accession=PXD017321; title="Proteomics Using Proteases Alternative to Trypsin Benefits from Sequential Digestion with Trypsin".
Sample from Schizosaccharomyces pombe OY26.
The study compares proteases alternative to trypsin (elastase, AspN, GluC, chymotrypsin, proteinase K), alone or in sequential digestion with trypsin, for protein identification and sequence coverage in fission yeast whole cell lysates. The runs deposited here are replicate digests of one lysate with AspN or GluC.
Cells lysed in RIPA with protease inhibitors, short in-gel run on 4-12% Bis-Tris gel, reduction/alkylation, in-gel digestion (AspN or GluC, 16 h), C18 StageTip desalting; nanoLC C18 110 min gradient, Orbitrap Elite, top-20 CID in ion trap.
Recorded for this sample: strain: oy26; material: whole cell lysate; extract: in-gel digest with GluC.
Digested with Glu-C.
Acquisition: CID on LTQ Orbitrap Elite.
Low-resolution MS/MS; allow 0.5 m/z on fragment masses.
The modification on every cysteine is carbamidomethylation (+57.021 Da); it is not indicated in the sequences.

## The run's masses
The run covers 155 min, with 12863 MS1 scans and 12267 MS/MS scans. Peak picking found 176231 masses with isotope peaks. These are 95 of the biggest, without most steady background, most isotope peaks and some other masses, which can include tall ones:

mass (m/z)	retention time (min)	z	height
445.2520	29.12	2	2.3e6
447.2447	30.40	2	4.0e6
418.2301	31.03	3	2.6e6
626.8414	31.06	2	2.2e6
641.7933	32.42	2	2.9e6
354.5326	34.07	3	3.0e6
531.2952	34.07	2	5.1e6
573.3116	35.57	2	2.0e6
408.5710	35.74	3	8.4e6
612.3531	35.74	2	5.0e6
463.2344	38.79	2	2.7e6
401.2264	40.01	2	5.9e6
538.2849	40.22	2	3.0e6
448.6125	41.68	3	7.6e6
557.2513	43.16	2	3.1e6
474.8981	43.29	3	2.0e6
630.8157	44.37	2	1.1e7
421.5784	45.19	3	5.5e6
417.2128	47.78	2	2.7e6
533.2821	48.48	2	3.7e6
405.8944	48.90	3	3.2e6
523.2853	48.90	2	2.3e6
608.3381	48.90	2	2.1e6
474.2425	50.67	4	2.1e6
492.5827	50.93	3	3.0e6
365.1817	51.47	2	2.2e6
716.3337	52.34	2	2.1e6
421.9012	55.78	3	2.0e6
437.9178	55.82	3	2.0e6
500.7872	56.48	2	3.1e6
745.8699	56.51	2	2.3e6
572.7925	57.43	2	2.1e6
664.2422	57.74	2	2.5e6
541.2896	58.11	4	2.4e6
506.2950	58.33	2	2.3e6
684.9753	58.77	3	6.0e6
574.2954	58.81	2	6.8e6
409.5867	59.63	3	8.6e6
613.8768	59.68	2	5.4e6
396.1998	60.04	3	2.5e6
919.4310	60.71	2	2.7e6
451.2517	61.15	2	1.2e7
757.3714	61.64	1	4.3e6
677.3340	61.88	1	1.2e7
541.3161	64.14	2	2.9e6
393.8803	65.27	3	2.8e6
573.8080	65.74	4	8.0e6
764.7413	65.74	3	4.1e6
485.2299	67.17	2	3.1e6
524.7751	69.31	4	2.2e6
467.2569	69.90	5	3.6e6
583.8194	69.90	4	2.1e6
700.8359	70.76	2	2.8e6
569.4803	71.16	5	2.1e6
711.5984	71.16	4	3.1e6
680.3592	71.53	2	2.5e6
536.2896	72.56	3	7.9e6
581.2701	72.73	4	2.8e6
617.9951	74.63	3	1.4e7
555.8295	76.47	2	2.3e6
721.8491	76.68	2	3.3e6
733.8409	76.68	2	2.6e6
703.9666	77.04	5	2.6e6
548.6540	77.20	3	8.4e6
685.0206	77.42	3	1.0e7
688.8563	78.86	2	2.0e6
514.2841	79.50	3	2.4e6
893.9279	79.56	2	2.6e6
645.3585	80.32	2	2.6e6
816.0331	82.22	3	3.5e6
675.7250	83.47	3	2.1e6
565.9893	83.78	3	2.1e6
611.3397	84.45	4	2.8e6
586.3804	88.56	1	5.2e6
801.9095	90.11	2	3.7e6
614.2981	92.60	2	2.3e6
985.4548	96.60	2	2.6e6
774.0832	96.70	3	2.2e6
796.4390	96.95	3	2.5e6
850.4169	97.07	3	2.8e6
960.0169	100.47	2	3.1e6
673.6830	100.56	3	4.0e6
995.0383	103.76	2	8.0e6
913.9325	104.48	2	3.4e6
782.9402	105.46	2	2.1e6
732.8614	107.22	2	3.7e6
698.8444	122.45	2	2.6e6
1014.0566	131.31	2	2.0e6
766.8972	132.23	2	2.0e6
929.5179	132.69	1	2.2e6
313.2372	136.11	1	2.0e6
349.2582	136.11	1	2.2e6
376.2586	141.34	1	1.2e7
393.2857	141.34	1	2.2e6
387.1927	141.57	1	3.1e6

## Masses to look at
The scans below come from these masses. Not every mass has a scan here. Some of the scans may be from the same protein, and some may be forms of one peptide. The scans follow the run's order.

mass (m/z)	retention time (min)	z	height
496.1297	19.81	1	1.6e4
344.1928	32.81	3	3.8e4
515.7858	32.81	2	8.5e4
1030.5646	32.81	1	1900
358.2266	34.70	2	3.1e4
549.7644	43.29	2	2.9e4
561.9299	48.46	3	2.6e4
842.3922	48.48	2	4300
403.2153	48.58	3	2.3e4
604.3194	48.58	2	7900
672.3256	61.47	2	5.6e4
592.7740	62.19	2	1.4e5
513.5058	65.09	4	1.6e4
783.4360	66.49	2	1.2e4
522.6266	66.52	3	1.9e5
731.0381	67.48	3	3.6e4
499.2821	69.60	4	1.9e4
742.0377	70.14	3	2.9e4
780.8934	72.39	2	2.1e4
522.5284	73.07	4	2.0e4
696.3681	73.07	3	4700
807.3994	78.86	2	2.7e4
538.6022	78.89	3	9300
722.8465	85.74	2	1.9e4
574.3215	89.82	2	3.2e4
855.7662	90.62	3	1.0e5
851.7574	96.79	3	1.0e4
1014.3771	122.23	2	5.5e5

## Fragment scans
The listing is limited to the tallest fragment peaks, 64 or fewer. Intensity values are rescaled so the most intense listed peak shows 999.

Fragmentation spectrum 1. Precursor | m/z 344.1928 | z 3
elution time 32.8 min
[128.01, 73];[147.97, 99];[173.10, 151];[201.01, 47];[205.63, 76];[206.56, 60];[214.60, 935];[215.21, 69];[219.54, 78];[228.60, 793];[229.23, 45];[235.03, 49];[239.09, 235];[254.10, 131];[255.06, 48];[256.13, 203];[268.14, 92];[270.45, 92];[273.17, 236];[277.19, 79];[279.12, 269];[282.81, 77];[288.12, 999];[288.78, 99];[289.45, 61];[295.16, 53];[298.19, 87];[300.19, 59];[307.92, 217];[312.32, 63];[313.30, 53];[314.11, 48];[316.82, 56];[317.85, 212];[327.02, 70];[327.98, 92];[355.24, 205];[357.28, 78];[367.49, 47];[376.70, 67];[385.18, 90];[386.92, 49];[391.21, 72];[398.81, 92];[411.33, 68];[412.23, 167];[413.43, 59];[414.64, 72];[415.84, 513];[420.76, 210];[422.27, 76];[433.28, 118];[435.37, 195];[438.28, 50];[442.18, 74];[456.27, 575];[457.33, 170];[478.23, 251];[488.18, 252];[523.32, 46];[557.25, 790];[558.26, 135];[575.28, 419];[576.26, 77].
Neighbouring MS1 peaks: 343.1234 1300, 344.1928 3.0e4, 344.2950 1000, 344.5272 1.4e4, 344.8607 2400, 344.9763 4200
Peak identities: {"y1": 147.97, "b4++": 228.60, "y2": 235.03, "b2-NH3": 239.09, "b2": 256.13, "b5-H2O++": 268.14, "b5++": 277.19, "y5++": 288.12, "b3": 355.24, "y3": 391.21, "b7++": 398.81, "b8-H2O++": 433.28, "b4-H2O": 438.28, "b4": 456.27, "b4 13C": 457.33, "y4": 478.23, "y5": 575.28, "y5 13C": 576.26}
Proposed peptide: VRVTPSRSE (99%)
Source protein: Small ribosomal subunit protein uS3 (rps3, O60128)

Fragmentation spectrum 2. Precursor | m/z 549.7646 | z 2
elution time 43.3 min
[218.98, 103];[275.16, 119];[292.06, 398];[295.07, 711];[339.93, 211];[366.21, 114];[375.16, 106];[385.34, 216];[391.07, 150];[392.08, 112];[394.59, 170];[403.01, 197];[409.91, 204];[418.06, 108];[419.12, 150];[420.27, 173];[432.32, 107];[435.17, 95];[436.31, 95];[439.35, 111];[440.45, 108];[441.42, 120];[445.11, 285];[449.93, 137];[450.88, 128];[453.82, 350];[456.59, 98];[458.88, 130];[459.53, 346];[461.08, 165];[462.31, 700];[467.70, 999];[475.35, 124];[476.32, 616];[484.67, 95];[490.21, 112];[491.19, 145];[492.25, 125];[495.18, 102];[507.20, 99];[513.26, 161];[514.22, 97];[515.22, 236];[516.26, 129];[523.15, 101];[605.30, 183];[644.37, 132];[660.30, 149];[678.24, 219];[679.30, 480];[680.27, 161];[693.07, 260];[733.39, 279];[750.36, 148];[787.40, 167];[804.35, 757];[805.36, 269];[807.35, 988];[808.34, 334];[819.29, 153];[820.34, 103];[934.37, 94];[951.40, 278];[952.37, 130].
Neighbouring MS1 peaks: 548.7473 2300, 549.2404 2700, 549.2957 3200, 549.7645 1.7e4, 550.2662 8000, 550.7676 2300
Peak identities: {"b2-NH3": 275.16, "b2": 292.06, "y2": 295.07, "y3": 366.21, "b3": 420.27, "b8++": 476.32, "b4": 491.19, "b5": 605.30, "y6": 679.30, "y6 13C": 680.27, "b6": 733.39, "b7": 804.35, "b7 13C": 805.36, "y7": 807.35, "y7 13C": 808.34, "b8-NH3": 934.37, "b8": 951.40, "b8 13C": 952.37}
Proposed peptide: YQKANQAFE (99%)
Source protein: Small ribosomal subunit protein uS2m (mrp4, O13970)

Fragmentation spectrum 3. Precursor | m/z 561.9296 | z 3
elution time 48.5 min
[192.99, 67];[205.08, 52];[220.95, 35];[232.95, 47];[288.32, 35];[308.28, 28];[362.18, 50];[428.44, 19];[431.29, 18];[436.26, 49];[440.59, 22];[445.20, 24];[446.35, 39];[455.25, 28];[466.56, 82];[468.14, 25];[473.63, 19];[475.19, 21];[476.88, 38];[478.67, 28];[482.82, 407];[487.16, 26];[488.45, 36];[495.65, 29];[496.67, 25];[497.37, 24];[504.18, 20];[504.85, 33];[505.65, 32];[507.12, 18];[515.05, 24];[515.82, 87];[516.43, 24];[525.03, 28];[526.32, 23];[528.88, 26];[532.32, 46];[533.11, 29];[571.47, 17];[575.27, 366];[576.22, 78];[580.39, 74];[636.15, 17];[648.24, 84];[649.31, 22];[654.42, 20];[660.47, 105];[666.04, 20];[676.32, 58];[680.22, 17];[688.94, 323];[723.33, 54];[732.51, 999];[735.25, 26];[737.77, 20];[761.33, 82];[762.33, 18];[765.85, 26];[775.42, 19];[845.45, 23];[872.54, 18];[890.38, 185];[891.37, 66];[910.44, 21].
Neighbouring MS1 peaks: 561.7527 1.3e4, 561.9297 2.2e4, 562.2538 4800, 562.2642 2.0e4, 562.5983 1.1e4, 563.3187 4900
Peak identities: {"b2": 220.95, "b8++": 455.25, "y8++": 466.56, "y13-H2O+++": 482.82, "b9++": 504.85, "y9++": 515.82, "b5": 525.03, "y5": 575.27, "y5 13C": 576.22, "y10++": 580.39, "y11++": 660.47, "y6": 676.32, "y12++": 688.94, "y13++": 732.51, "y7": 775.42}
Proposed peptide: GYSGCEVRVTPSRSE (99%)
Source protein: Small ribosomal subunit protein uS3 (rps3, O60128)

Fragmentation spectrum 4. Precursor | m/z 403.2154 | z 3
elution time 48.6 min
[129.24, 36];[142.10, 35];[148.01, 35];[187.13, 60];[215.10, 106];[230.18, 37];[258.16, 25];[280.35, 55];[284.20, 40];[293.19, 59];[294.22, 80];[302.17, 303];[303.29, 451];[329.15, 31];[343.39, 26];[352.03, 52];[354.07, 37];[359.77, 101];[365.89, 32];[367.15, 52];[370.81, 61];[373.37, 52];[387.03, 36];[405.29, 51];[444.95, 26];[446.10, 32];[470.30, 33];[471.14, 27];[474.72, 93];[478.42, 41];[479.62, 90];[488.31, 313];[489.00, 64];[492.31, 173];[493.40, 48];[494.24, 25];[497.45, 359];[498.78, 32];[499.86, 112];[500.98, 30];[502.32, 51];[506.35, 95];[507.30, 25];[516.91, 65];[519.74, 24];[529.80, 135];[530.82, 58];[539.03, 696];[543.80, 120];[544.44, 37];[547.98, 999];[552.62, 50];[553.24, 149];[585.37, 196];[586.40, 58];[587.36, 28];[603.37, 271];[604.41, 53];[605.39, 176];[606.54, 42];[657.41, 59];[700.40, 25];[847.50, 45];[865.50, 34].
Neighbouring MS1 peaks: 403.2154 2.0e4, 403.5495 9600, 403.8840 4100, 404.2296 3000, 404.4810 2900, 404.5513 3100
Peak identities: {"y1": 148.01, "b2": 215.10, "y5++": 302.17, "b5++": 303.29, "y6++": 359.77, "y3": 405.29, "y4-H2O or y8-H2O++": 488.31, "y8++": 497.45, "y4": 506.35, "y4 13C": 507.30, "y9-H2O++": 539.03, "y9++": 547.98, "y5-H2O": 585.37, "y5-H2O 13C": 586.40, "y5": 603.37, "y5 13C": 604.41, "b5": 605.39, "b5 13C": 606.54, "y7": 865.50}
Proposed peptide: ITKFDPTTRE (99%)
Source protein: Thiol-specific monooxygenase (fmo1, Q9HFE4)

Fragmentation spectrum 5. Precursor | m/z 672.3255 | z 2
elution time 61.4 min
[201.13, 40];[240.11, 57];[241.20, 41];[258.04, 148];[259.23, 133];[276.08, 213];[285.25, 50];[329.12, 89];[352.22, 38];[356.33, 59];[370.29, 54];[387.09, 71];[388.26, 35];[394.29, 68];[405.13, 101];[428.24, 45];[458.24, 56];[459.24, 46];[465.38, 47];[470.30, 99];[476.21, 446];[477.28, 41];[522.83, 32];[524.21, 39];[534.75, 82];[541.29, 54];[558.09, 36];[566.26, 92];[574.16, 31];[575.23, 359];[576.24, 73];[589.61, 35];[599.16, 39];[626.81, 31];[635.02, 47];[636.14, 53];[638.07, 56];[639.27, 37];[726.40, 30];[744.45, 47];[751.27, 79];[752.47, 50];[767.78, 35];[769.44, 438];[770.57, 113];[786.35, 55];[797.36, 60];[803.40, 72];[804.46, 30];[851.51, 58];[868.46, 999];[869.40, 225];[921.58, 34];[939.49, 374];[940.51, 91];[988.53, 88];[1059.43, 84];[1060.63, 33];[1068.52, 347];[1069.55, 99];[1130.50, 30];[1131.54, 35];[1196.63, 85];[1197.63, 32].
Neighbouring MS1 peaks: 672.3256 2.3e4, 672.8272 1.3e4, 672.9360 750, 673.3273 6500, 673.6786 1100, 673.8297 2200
Peak identities: {"y2-H2O": 258.04, "y2": 276.08, "b4": 285.25, "b5": 356.33, "y3-H2O": 387.09, "y3": 405.13, "y4-H2O": 458.24, "y4": 476.21, "y4 13C": 477.28, "b7-NH3": 524.21, "b7": 541.29, "y5": 575.23, "y5 13C": 576.24, "b9": 769.44, "b9 13C": 770.57, "y7-NH3": 786.35, "y7": 803.40, "y7 13C": 804.46, "b10-NH3": 851.51, "b10": 868.46, "b10 13C": 869.40, "b11-H2O": 921.58, "b11": 939.49, "b11 13C": 940.51, "y9": 988.53, "y10": 1059.43, "b12": 1068.52, "b12 13C": 1069.55, "y11": 1130.50, "b13": 1196.63, "b13 13C": 1197.63}
Proposed peptide: AAAAAGQEVVAEQE (99%)
Source protein: Small ribosomal subunit protein uS3 (rps3, O60128)

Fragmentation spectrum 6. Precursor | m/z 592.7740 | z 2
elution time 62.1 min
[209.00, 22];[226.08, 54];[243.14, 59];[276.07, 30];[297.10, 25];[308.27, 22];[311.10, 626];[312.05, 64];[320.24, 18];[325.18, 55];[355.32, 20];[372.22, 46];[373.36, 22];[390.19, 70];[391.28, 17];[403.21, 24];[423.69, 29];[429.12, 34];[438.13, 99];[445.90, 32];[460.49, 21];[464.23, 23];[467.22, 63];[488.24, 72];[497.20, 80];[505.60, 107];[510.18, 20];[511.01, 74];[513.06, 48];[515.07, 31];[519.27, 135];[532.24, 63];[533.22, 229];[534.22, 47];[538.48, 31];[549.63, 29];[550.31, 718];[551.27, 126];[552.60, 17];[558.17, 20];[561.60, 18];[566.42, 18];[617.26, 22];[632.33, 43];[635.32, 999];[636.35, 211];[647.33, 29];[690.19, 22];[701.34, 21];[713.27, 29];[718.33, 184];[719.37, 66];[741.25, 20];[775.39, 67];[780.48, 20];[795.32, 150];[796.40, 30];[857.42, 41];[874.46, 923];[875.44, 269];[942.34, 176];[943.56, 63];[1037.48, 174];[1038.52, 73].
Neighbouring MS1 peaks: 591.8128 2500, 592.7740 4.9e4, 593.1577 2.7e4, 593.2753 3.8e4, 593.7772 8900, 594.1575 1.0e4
Peak identities: {"b2-NH3": 226.08, "b2": 243.14, "y2": 311.10, "b3-H2O": 372.22, "b3": 390.19, "b3 13C": 391.28, "y4": 467.22, "b9++": 519.27, "b4-H2O": 532.24, "b4-NH3": 533.22, "b4-NH3 13C": 534.22, "b4": 550.31, "b4 13C": 551.27, "y6-H2O": 617.26, "y6": 635.32, "y6 13C": 636.35, "b5": 647.33, "b6-NH3": 701.34, "b6": 718.33, "b6 13C": 719.37, "b7": 775.39, "y7": 795.32, "y7 13C": 796.40, "b8-NH3": 857.42, "b8": 874.46, "b8 13C": 875.44, "y8": 942.34, "b9": 1037.48, "b9 13C": 1038.52}
Proposed peptide: NKFCPAGVYE (99%)
Source protein: Probable electron transfer flavoprotein-ubiquinone oxidoreductase, mitochondrial (SPAC20G8.04c, P87111)

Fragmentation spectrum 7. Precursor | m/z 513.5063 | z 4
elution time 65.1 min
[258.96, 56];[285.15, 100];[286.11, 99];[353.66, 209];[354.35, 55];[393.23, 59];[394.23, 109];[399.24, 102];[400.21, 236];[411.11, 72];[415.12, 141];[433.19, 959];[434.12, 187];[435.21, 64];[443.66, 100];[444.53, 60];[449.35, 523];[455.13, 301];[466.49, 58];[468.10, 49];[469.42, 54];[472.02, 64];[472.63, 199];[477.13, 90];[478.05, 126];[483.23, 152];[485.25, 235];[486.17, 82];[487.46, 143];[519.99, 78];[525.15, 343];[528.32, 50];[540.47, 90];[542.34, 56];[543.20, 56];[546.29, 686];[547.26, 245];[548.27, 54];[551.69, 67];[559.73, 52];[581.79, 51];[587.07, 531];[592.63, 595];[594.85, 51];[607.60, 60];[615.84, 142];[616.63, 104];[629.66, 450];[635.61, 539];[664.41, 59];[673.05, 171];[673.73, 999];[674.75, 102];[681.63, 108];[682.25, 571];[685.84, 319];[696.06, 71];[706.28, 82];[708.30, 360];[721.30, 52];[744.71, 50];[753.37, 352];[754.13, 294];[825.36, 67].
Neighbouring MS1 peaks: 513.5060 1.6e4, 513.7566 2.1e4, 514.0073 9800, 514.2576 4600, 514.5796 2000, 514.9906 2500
Peak identities: {"y5++": 353.66, "y3-H2O": 415.12, "y3": 433.19, "y3 13C": 434.12, "b12+++": 449.35, "y4-H2O": 528.32, "b14+++": 540.47, "y4": 546.29, "y4 13C": 547.26, "b15+++ or y15+++": 592.63, "b11++": 615.84, "b16+++": 635.61, "b12++": 673.73, "y5": 706.28, "b13++": 753.37}
Proposed peptide: KFDKFVHISAGDCLREE (99%)
Source protein: Uridylate kinase (SPCC1795.05c, O59771)

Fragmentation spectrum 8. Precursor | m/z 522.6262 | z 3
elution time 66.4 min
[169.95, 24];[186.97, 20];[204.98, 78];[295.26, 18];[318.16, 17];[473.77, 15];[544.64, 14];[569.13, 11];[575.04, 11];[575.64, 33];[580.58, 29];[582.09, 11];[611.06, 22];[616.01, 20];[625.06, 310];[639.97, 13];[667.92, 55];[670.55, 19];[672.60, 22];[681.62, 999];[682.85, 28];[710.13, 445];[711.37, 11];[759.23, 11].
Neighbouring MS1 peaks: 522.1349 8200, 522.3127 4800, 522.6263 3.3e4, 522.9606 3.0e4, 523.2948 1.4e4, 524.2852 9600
Peak identities: {"y2": 204.98, "b10++": 575.64, "b11-H2O++": 616.01, "b11++": 625.06, "b12-H2O++": 672.60, "b12++": 681.62, "b13++": 710.13}
Proposed peptide: IIIRATHTQDVLGE (90%)
Source protein: Small ribosomal subunit protein uS3 (rps3, O60128)

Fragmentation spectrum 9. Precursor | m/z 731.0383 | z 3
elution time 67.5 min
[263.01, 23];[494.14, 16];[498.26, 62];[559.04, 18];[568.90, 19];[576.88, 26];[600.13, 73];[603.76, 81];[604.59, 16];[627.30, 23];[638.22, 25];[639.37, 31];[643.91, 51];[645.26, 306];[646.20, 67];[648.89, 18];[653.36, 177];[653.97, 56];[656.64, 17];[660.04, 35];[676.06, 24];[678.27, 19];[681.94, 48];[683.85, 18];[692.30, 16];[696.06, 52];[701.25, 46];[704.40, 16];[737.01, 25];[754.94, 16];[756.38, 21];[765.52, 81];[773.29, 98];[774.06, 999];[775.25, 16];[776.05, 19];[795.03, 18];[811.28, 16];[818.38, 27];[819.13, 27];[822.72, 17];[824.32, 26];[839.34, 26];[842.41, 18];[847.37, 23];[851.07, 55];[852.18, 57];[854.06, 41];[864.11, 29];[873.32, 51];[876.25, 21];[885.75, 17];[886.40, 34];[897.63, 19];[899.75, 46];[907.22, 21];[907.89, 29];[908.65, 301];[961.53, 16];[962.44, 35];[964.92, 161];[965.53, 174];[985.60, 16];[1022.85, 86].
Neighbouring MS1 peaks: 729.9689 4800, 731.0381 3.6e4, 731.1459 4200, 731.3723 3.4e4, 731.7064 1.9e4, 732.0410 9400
Peak identities: {"y2": 263.01, "b13++": 603.76, "y6-H2O": 627.30, "y6": 645.26, "y6 13C": 646.20, "b14++": 653.36, "y7-NH3": 756.38, "y7": 773.29, "b16++": 774.06, "y8": 886.40, "b19++": 908.65, "b20++": 964.92, "b21++": 1022.85}
Proposed peptide: KAAEPGNHSVSGAVIQPTALDE (90%)
Source protein: Probable electron transfer flavoprotein-ubiquinone oxidoreductase, mitochondrial (SPAC20G8.04c, P87111)

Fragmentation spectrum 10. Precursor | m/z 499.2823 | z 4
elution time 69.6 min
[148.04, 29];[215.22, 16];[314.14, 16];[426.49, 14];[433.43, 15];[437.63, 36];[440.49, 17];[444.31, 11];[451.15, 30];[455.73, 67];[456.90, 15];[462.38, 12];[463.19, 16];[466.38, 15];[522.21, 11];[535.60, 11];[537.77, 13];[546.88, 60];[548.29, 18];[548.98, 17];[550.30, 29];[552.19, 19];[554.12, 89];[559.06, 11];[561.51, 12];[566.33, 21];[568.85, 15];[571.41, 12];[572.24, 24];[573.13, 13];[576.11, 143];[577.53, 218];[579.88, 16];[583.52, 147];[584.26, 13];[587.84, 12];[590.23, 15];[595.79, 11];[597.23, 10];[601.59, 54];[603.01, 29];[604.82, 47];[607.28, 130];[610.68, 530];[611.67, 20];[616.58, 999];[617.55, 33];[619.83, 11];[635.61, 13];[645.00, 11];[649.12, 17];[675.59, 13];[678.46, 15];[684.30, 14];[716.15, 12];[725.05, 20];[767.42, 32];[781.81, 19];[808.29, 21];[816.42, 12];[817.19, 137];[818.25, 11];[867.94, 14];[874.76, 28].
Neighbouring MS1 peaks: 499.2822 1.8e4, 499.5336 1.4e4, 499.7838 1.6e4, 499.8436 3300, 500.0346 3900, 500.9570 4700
Peak identities: {"y1": 148.04, "b8++": 455.73, "b15-H2O+++": 577.53, "b15+++": 583.52, "b16+++": 616.58, "b15++": 874.76}
Proposed peptide: LTALVQKRFKFAENTVE (65%)
Source protein: Small ribosomal subunit protein uS3 (rps3, O60128), if the peptide is right

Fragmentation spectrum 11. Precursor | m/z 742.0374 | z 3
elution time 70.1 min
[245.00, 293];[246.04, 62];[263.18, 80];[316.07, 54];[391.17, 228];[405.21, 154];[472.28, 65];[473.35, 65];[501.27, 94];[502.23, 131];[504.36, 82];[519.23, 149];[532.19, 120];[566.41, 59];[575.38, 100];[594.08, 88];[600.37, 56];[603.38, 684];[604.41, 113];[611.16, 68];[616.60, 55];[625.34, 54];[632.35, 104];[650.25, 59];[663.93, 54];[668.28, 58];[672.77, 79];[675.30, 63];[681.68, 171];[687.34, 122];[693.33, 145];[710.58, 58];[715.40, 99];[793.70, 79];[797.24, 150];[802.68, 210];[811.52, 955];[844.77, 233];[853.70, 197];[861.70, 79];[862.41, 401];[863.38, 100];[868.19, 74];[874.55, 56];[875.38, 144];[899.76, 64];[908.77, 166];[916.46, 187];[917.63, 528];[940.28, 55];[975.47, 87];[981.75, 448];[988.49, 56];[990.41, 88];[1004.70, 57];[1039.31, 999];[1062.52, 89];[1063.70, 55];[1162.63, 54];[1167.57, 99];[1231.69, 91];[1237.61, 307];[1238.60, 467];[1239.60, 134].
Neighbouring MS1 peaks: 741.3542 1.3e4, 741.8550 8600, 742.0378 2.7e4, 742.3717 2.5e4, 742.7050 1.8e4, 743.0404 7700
Peak identities: {"y2-H2O": 245.00, "y2": 263.18, "y3": 391.17, "b4-H2O": 472.28, "b4-NH3": 473.35, "y4-H2O": 501.27, "y4-NH3": 502.23, "y4": 519.23, "y10-H2O++": 566.41, "y10++ or a5": 575.38, "b5": 603.38, "b5 13C": 604.41, "b12++": 625.34, "y5": 632.35, "b13++": 681.68, "b19+++": 693.33, "b15++": 797.24, "y15++": 811.52, "b16-H2O++ or b16-NH3++": 844.77, "b16++": 853.70, "y7": 862.41, "y7 13C": 863.38, "y16++": 868.19, "b8": 874.55, "b17++": 917.63, "y8": 975.47, "b18++": 981.75, "b9": 988.49, "b19++": 1039.31, "y9": 1062.52, "y9 13C": 1063.70, "b11": 1162.63, "b12-H2O": 1231.69}
Proposed peptide: VVKYIPSSNSSSIDDIQKDE (99%)
Source protein: 3-hydroxy-3-methylglutaryl-coenzyme A reductase (hmg1, Q10283)

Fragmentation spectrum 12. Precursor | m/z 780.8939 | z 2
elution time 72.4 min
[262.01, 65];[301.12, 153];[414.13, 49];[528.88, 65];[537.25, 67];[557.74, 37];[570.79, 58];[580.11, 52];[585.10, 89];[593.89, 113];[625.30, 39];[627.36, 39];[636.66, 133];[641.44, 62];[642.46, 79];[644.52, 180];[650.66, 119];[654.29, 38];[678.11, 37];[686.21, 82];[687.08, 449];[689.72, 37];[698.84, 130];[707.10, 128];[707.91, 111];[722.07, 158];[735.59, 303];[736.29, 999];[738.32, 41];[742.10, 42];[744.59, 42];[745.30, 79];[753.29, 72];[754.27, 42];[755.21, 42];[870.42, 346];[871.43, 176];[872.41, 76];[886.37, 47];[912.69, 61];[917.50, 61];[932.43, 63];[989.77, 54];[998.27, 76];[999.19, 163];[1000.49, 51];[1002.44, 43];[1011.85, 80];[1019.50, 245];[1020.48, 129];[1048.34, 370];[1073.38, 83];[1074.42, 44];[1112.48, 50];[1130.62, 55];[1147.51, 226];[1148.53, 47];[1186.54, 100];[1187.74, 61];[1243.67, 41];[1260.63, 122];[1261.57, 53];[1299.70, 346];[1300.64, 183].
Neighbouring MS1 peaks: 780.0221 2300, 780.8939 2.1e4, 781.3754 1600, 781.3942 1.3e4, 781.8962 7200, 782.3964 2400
Peak identities: {"y2": 262.01, "b3": 301.12, "b4": 414.13, "b10++": 593.89, "y5-NH3": 627.36, "y5": 644.52, "b8": 917.50, "y7": 932.43, "y8-NH3": 1002.44, "y8": 1019.50, "y8 13C": 1020.48, "b9": 1073.38, "b9 13C": 1074.42, "y9": 1147.51, "y9 13C": 1148.53, "b10": 1186.54, "b10 13C": 1187.74, "y10-NH3": 1243.67, "y10": 1260.63, "y10 13C": 1261.57, "b11": 1299.70, "b11 13C": 1300.64}
Proposed peptide: NSVIQSCQRLLNE (99%)
Source protein: Vesicle transport v-SNARE protein vti1 (vti1, P78768)

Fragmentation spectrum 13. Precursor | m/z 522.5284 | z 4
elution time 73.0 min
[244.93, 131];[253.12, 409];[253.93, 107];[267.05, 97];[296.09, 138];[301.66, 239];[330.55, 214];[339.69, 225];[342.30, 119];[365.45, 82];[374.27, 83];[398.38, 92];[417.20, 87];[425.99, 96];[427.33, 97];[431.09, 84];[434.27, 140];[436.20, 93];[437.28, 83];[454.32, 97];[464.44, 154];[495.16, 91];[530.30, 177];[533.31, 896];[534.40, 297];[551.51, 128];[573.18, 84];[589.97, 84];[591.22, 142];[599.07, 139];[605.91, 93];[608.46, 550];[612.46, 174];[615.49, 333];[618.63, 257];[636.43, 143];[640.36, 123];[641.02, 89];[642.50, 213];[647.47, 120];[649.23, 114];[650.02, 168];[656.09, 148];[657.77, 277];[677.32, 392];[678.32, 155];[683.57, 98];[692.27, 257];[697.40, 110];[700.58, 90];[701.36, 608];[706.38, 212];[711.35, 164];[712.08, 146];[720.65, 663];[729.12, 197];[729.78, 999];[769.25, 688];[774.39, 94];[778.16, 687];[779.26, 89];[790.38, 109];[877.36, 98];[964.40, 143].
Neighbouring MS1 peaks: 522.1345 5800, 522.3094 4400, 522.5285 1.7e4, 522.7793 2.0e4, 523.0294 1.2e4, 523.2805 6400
Peak identities: {"y2": 244.93, "y3": 374.27, "b4-NH3": 417.20, "b4": 434.27, "y4": 530.30, "b5": 533.31, "b5 13C": 534.40, "y9++": 551.51, "b12++": 605.91, "y5": 677.32, "y5 13C": 678.32, "y12++": 701.36, "y13++": 729.78, "b8": 774.39, "y14++": 778.16, "y6": 790.38, "y7": 877.36, "y8": 964.40}
Proposed peptide: YAKAVPGSVLHSSLFREPE (99%)
Source protein: Thiol-specific monooxygenase (fmo1, Q9HFE4)

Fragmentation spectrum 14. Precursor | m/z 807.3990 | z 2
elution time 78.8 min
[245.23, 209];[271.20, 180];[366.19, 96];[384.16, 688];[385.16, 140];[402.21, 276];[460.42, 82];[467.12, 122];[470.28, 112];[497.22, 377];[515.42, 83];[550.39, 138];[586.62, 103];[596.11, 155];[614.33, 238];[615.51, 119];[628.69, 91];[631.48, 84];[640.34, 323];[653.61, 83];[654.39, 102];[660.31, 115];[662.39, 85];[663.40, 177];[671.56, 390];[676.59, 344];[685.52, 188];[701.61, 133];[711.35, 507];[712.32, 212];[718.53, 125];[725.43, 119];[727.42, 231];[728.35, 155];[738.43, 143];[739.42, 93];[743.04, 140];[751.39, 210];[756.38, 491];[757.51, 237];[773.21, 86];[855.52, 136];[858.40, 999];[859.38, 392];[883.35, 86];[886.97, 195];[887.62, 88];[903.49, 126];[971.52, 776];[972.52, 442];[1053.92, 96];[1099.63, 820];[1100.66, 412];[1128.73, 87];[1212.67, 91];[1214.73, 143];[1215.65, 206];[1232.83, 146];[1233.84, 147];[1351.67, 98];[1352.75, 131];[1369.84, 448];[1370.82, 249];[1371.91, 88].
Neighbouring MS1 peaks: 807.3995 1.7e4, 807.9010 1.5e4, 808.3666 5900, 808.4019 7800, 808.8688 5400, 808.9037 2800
Peak identities: {"y2": 245.23, "b4-H2O": 384.16, "b4": 402.21, "b5-H2O": 497.22, "b5": 515.42, "y10++": 550.39, "y6": 640.34, "b13++": 685.52, "y7": 711.35, "y7 13C": 712.32, "b7-H2O": 738.43, "b7": 756.38, "b7 13C": 757.51, "y8": 858.40, "y8 13C": 859.38, "b8": 903.49, "y9": 971.52, "y9 13C": 972.52, "y10": 1099.63, "y10 13C": 1100.66, "y11": 1212.67, "b12-H2O": 1214.73, "b12-NH3": 1215.65, "b12": 1232.83, "b13-H2O": 1351.67, "b13-NH3": 1352.75, "b13": 1369.84, "b13 13C": 1370.82}
Proposed peptide: [Acetyl]-ASNSIKIFAGNSHPE (99%)
Source protein: Ribose-phosphate pyrophosphokinase 2 (SPCC1620.06c, O94413)

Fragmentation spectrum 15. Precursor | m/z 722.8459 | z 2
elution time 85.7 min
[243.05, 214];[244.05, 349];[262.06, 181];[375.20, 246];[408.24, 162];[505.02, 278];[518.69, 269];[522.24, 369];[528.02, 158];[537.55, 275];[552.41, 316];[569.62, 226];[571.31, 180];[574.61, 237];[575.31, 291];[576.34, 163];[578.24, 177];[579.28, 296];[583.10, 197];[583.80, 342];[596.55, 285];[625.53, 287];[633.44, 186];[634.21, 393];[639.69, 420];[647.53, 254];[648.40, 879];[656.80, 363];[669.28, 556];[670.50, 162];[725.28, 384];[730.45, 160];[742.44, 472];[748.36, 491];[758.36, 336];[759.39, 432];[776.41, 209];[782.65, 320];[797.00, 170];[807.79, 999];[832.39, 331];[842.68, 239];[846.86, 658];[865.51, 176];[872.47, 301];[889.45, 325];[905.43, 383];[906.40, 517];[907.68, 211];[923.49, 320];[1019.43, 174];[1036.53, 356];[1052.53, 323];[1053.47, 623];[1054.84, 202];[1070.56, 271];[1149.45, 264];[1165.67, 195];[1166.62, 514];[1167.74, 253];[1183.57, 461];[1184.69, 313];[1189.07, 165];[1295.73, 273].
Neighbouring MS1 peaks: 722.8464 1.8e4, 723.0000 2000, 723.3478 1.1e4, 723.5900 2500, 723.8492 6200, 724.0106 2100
Peak identities: {"y2": 262.06, "y3": 375.20, "y4": 522.24, "b11++": 656.80, "y5": 669.28, "b7-H2O": 758.36, "b7": 776.41, "y6": 832.39, "b8-H2O": 905.43, "b8-NH3": 906.40, "b8": 923.49, "b9-H2O": 1052.53, "b9-NH3": 1053.47, "b9": 1070.56, "b10": 1183.57, "b10 13C": 1184.69}
Proposed peptide: QKNAGNYFFLEN (99%)
Source protein: Translation initiation factor rli1 (rli1, O60102)

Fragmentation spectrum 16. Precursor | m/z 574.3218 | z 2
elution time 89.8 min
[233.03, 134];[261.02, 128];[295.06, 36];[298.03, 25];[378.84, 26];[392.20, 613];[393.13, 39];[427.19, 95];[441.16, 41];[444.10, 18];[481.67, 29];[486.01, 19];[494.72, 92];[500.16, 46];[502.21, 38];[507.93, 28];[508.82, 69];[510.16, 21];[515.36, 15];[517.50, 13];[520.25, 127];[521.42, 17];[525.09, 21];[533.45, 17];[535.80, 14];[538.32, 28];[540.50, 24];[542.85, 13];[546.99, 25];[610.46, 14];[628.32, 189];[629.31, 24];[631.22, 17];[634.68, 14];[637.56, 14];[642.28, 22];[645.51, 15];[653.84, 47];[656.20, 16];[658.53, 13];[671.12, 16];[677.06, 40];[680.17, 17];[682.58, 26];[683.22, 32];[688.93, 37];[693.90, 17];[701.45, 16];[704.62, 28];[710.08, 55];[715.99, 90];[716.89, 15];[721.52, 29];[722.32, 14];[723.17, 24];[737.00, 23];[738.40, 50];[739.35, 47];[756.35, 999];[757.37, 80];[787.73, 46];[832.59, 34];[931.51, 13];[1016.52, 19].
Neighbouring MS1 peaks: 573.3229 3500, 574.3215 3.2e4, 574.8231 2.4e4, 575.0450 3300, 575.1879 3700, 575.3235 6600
Peak identities: {"y2": 295.06, "b3-H2O": 298.03, "y3": 392.20, "y3 13C": 393.13, "b4-NH3": 427.19, "y4-H2O": 502.21, "y4": 520.25, "y4 13C": 521.42, "b6": 628.32, "b6 13C": 629.31, "b7-H2O": 738.40, "b7": 756.35, "b7 13C": 757.37, "y7": 832.59, "b9": 1016.52}
Proposed peptide: DTVKALQPYL (99%)
Source protein: Uridylate kinase (SPCC1795.05c, O59771)

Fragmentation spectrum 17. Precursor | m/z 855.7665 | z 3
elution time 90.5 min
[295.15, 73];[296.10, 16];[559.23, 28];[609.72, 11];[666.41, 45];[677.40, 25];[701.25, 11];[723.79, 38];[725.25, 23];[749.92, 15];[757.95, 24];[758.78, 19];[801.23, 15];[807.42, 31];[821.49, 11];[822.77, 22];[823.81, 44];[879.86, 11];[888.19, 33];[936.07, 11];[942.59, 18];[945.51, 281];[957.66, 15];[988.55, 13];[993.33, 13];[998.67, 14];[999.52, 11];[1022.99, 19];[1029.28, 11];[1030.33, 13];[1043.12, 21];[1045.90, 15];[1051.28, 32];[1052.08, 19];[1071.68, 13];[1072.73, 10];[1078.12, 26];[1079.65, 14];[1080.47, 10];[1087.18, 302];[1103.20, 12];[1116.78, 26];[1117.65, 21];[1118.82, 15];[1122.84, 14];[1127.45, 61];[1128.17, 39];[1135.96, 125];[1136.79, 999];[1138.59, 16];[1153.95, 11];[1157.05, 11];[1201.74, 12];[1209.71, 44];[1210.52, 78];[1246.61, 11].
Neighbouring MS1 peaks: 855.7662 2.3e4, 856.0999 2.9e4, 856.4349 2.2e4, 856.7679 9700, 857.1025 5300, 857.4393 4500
Peak identities: {"y2": 295.15, "b9++": 559.23, "y6": 677.40, "b12++": 723.79, "b14++": 823.81, "b18++": 1051.28, "b9": 1116.78, "b9 13C": 1117.65, "b20++ or y20-H2O++": 1135.96, "b21++": 1209.71}
Proposed peptide: YLKSQNRLITIDAEQDPDAVFE (99%)
Source protein: Uridylate kinase (SPCC1795.05c, O59771)

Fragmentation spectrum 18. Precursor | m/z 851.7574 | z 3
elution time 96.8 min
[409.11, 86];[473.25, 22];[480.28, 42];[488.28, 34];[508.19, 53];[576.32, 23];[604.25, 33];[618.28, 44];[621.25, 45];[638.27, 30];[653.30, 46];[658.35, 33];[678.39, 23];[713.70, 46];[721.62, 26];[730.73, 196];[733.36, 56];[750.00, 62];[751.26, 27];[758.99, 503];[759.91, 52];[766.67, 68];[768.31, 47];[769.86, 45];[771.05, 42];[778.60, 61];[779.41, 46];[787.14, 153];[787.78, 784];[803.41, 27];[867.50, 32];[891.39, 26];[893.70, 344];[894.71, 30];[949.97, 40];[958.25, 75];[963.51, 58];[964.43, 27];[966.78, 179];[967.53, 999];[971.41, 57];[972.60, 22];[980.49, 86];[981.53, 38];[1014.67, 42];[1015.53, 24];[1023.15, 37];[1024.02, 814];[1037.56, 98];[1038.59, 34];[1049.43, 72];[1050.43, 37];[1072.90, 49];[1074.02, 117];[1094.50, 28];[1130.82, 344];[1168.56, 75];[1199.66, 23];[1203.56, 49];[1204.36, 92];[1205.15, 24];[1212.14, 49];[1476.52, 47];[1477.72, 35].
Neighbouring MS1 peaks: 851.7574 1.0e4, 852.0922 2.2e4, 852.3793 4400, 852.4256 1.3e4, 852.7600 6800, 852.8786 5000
Peak identities: {"b3": 409.11, "y4": 488.28, "b4": 508.19, "b5-NH3": 604.25, "b5": 621.25, "y12++": 653.30, "y14++": 730.73, "y15++": 758.99, "b6": 768.31, "y16++": 787.78, "b7": 867.50, "y7": 891.39, "y18++": 893.70, "b8-NH3": 963.51, "b8-NH3 13C": 964.43, "y19++ or b19-H2O++": 966.78, "b8": 980.49, "b8 13C": 981.53, "y20++": 1024.02, "b9": 1037.56, "b9 13C": 1038.59, "y9": 1049.43, "y9 13C": 1050.43, "b10": 1094.50, "b23++": 1203.56}
Proposed peptide: MYNVIFVLGGPGAGKGTQCDRLAE (99%)
Source protein: Uridylate kinase (SPCC1795.05c, O59771)

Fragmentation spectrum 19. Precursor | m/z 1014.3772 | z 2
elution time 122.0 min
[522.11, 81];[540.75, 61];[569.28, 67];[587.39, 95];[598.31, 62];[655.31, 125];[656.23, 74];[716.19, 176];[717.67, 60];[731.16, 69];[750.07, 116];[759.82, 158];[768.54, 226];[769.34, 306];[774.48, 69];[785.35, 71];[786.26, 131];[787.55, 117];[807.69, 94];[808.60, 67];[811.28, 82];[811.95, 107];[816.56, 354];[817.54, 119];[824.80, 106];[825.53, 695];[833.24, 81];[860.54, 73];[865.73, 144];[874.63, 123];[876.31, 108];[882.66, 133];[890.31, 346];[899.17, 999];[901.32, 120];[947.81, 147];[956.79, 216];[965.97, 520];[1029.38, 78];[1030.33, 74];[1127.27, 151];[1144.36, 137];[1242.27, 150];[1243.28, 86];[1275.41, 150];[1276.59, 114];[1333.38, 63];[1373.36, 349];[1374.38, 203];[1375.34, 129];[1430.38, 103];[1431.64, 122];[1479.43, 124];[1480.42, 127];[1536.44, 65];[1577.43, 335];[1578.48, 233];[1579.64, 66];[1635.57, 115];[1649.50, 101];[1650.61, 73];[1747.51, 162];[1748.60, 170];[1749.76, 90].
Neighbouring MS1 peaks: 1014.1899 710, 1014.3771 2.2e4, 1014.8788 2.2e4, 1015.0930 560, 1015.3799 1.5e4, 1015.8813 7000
Peak identities: none made
Proposed peptide: unknown

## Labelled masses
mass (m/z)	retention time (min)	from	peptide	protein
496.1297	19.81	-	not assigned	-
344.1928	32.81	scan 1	VRVTPSRSE	rps3
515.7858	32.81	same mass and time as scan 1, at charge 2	VRVTPSRSE	rps3
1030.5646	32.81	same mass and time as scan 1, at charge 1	VRVTPSRSE	rps3
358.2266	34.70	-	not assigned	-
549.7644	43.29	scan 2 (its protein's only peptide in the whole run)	YQKANQAFE	mrp4 (rests on one peptide)
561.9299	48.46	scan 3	GYSGCEVRVTPSRSE	rps3
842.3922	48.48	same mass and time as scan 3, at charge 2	GYSGCEVRVTPSRSE	rps3
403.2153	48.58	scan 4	ITKFDPTTRE	fmo1
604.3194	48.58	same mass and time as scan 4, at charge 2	ITKFDPTTRE	fmo1
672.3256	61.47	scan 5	AAAAAGQEVVAEQE	rps3
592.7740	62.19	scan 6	NKFCPAGVYE	SPAC20G8.04c
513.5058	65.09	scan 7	KFDKFVHISAGDCLREE	SPCC1795.05c
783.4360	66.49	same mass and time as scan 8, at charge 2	IIIRATHTQDVLGE	rps3
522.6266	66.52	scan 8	IIIRATHTQDVLGE	rps3
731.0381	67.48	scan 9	KAAEPGNHSVSGAVIQPTALDE	SPAC20G8.04c
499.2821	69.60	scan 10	LTALVQKRFKFAENTVE (uncertain)	rps3, if the peptide is right
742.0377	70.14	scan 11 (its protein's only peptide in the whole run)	VVKYIPSSNSSSIDDIQKDE	hmg1 (rests on one peptide)
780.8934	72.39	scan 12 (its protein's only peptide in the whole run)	NSVIQSCQRLLNE	vti1 (rests on one peptide)
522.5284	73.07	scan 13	YAKAVPGSVLHSSLFREPE	fmo1
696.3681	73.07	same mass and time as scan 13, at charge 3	YAKAVPGSVLHSSLFREPE	fmo1
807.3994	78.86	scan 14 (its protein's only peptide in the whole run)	[Acetyl]-ASNSIKIFAGNSHPE	SPCC1620.06c (rests on one peptide)
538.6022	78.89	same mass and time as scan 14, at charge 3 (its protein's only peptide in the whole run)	[Acetyl]-ASNSIKIFAGNSHPE	SPCC1620.06c (rests on one peptide)
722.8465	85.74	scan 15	QKNAGNYFFLEN	rli1
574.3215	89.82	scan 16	DTVKALQPYL	SPCC1795.05c
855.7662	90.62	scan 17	YLKSQNRLITIDAEQDPDAVFE	SPCC1795.05c
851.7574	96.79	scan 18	MYNVIFVLGGPGAGKGTQCDRLAE	SPCC1795.05c
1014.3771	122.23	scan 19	not assigned	-

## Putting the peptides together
- Scans 1, 3, 5 and 8: 4 peptides of Small ribosomal subunit protein uS3 (rps3, O60128). These scans cover residues 35-63 and 231-244 of its 249 residues. Scan 10 may belong here too.
- Scans 4 and 13: 2 peptides of Thiol-specific monooxygenase (fmo1, Q9HFE4). These scans cover residues 190-208 and 260-269 of its 447 residues.
- Scans 6 and 9: 2 peptides of Probable electron transfer flavoprotein-ubiquinone oxidoreductase, mitochondrial (SPAC20G8.04c, P87111). These scans cover residues 127-148 and 572-581 of its 632 residues.
- Scans 7, 16, 17 and 18: 4 peptides of Uridylate kinase (SPCC1795.05c, O59771). These scans cover residues 1-41 and 160-191 of its 191 residues.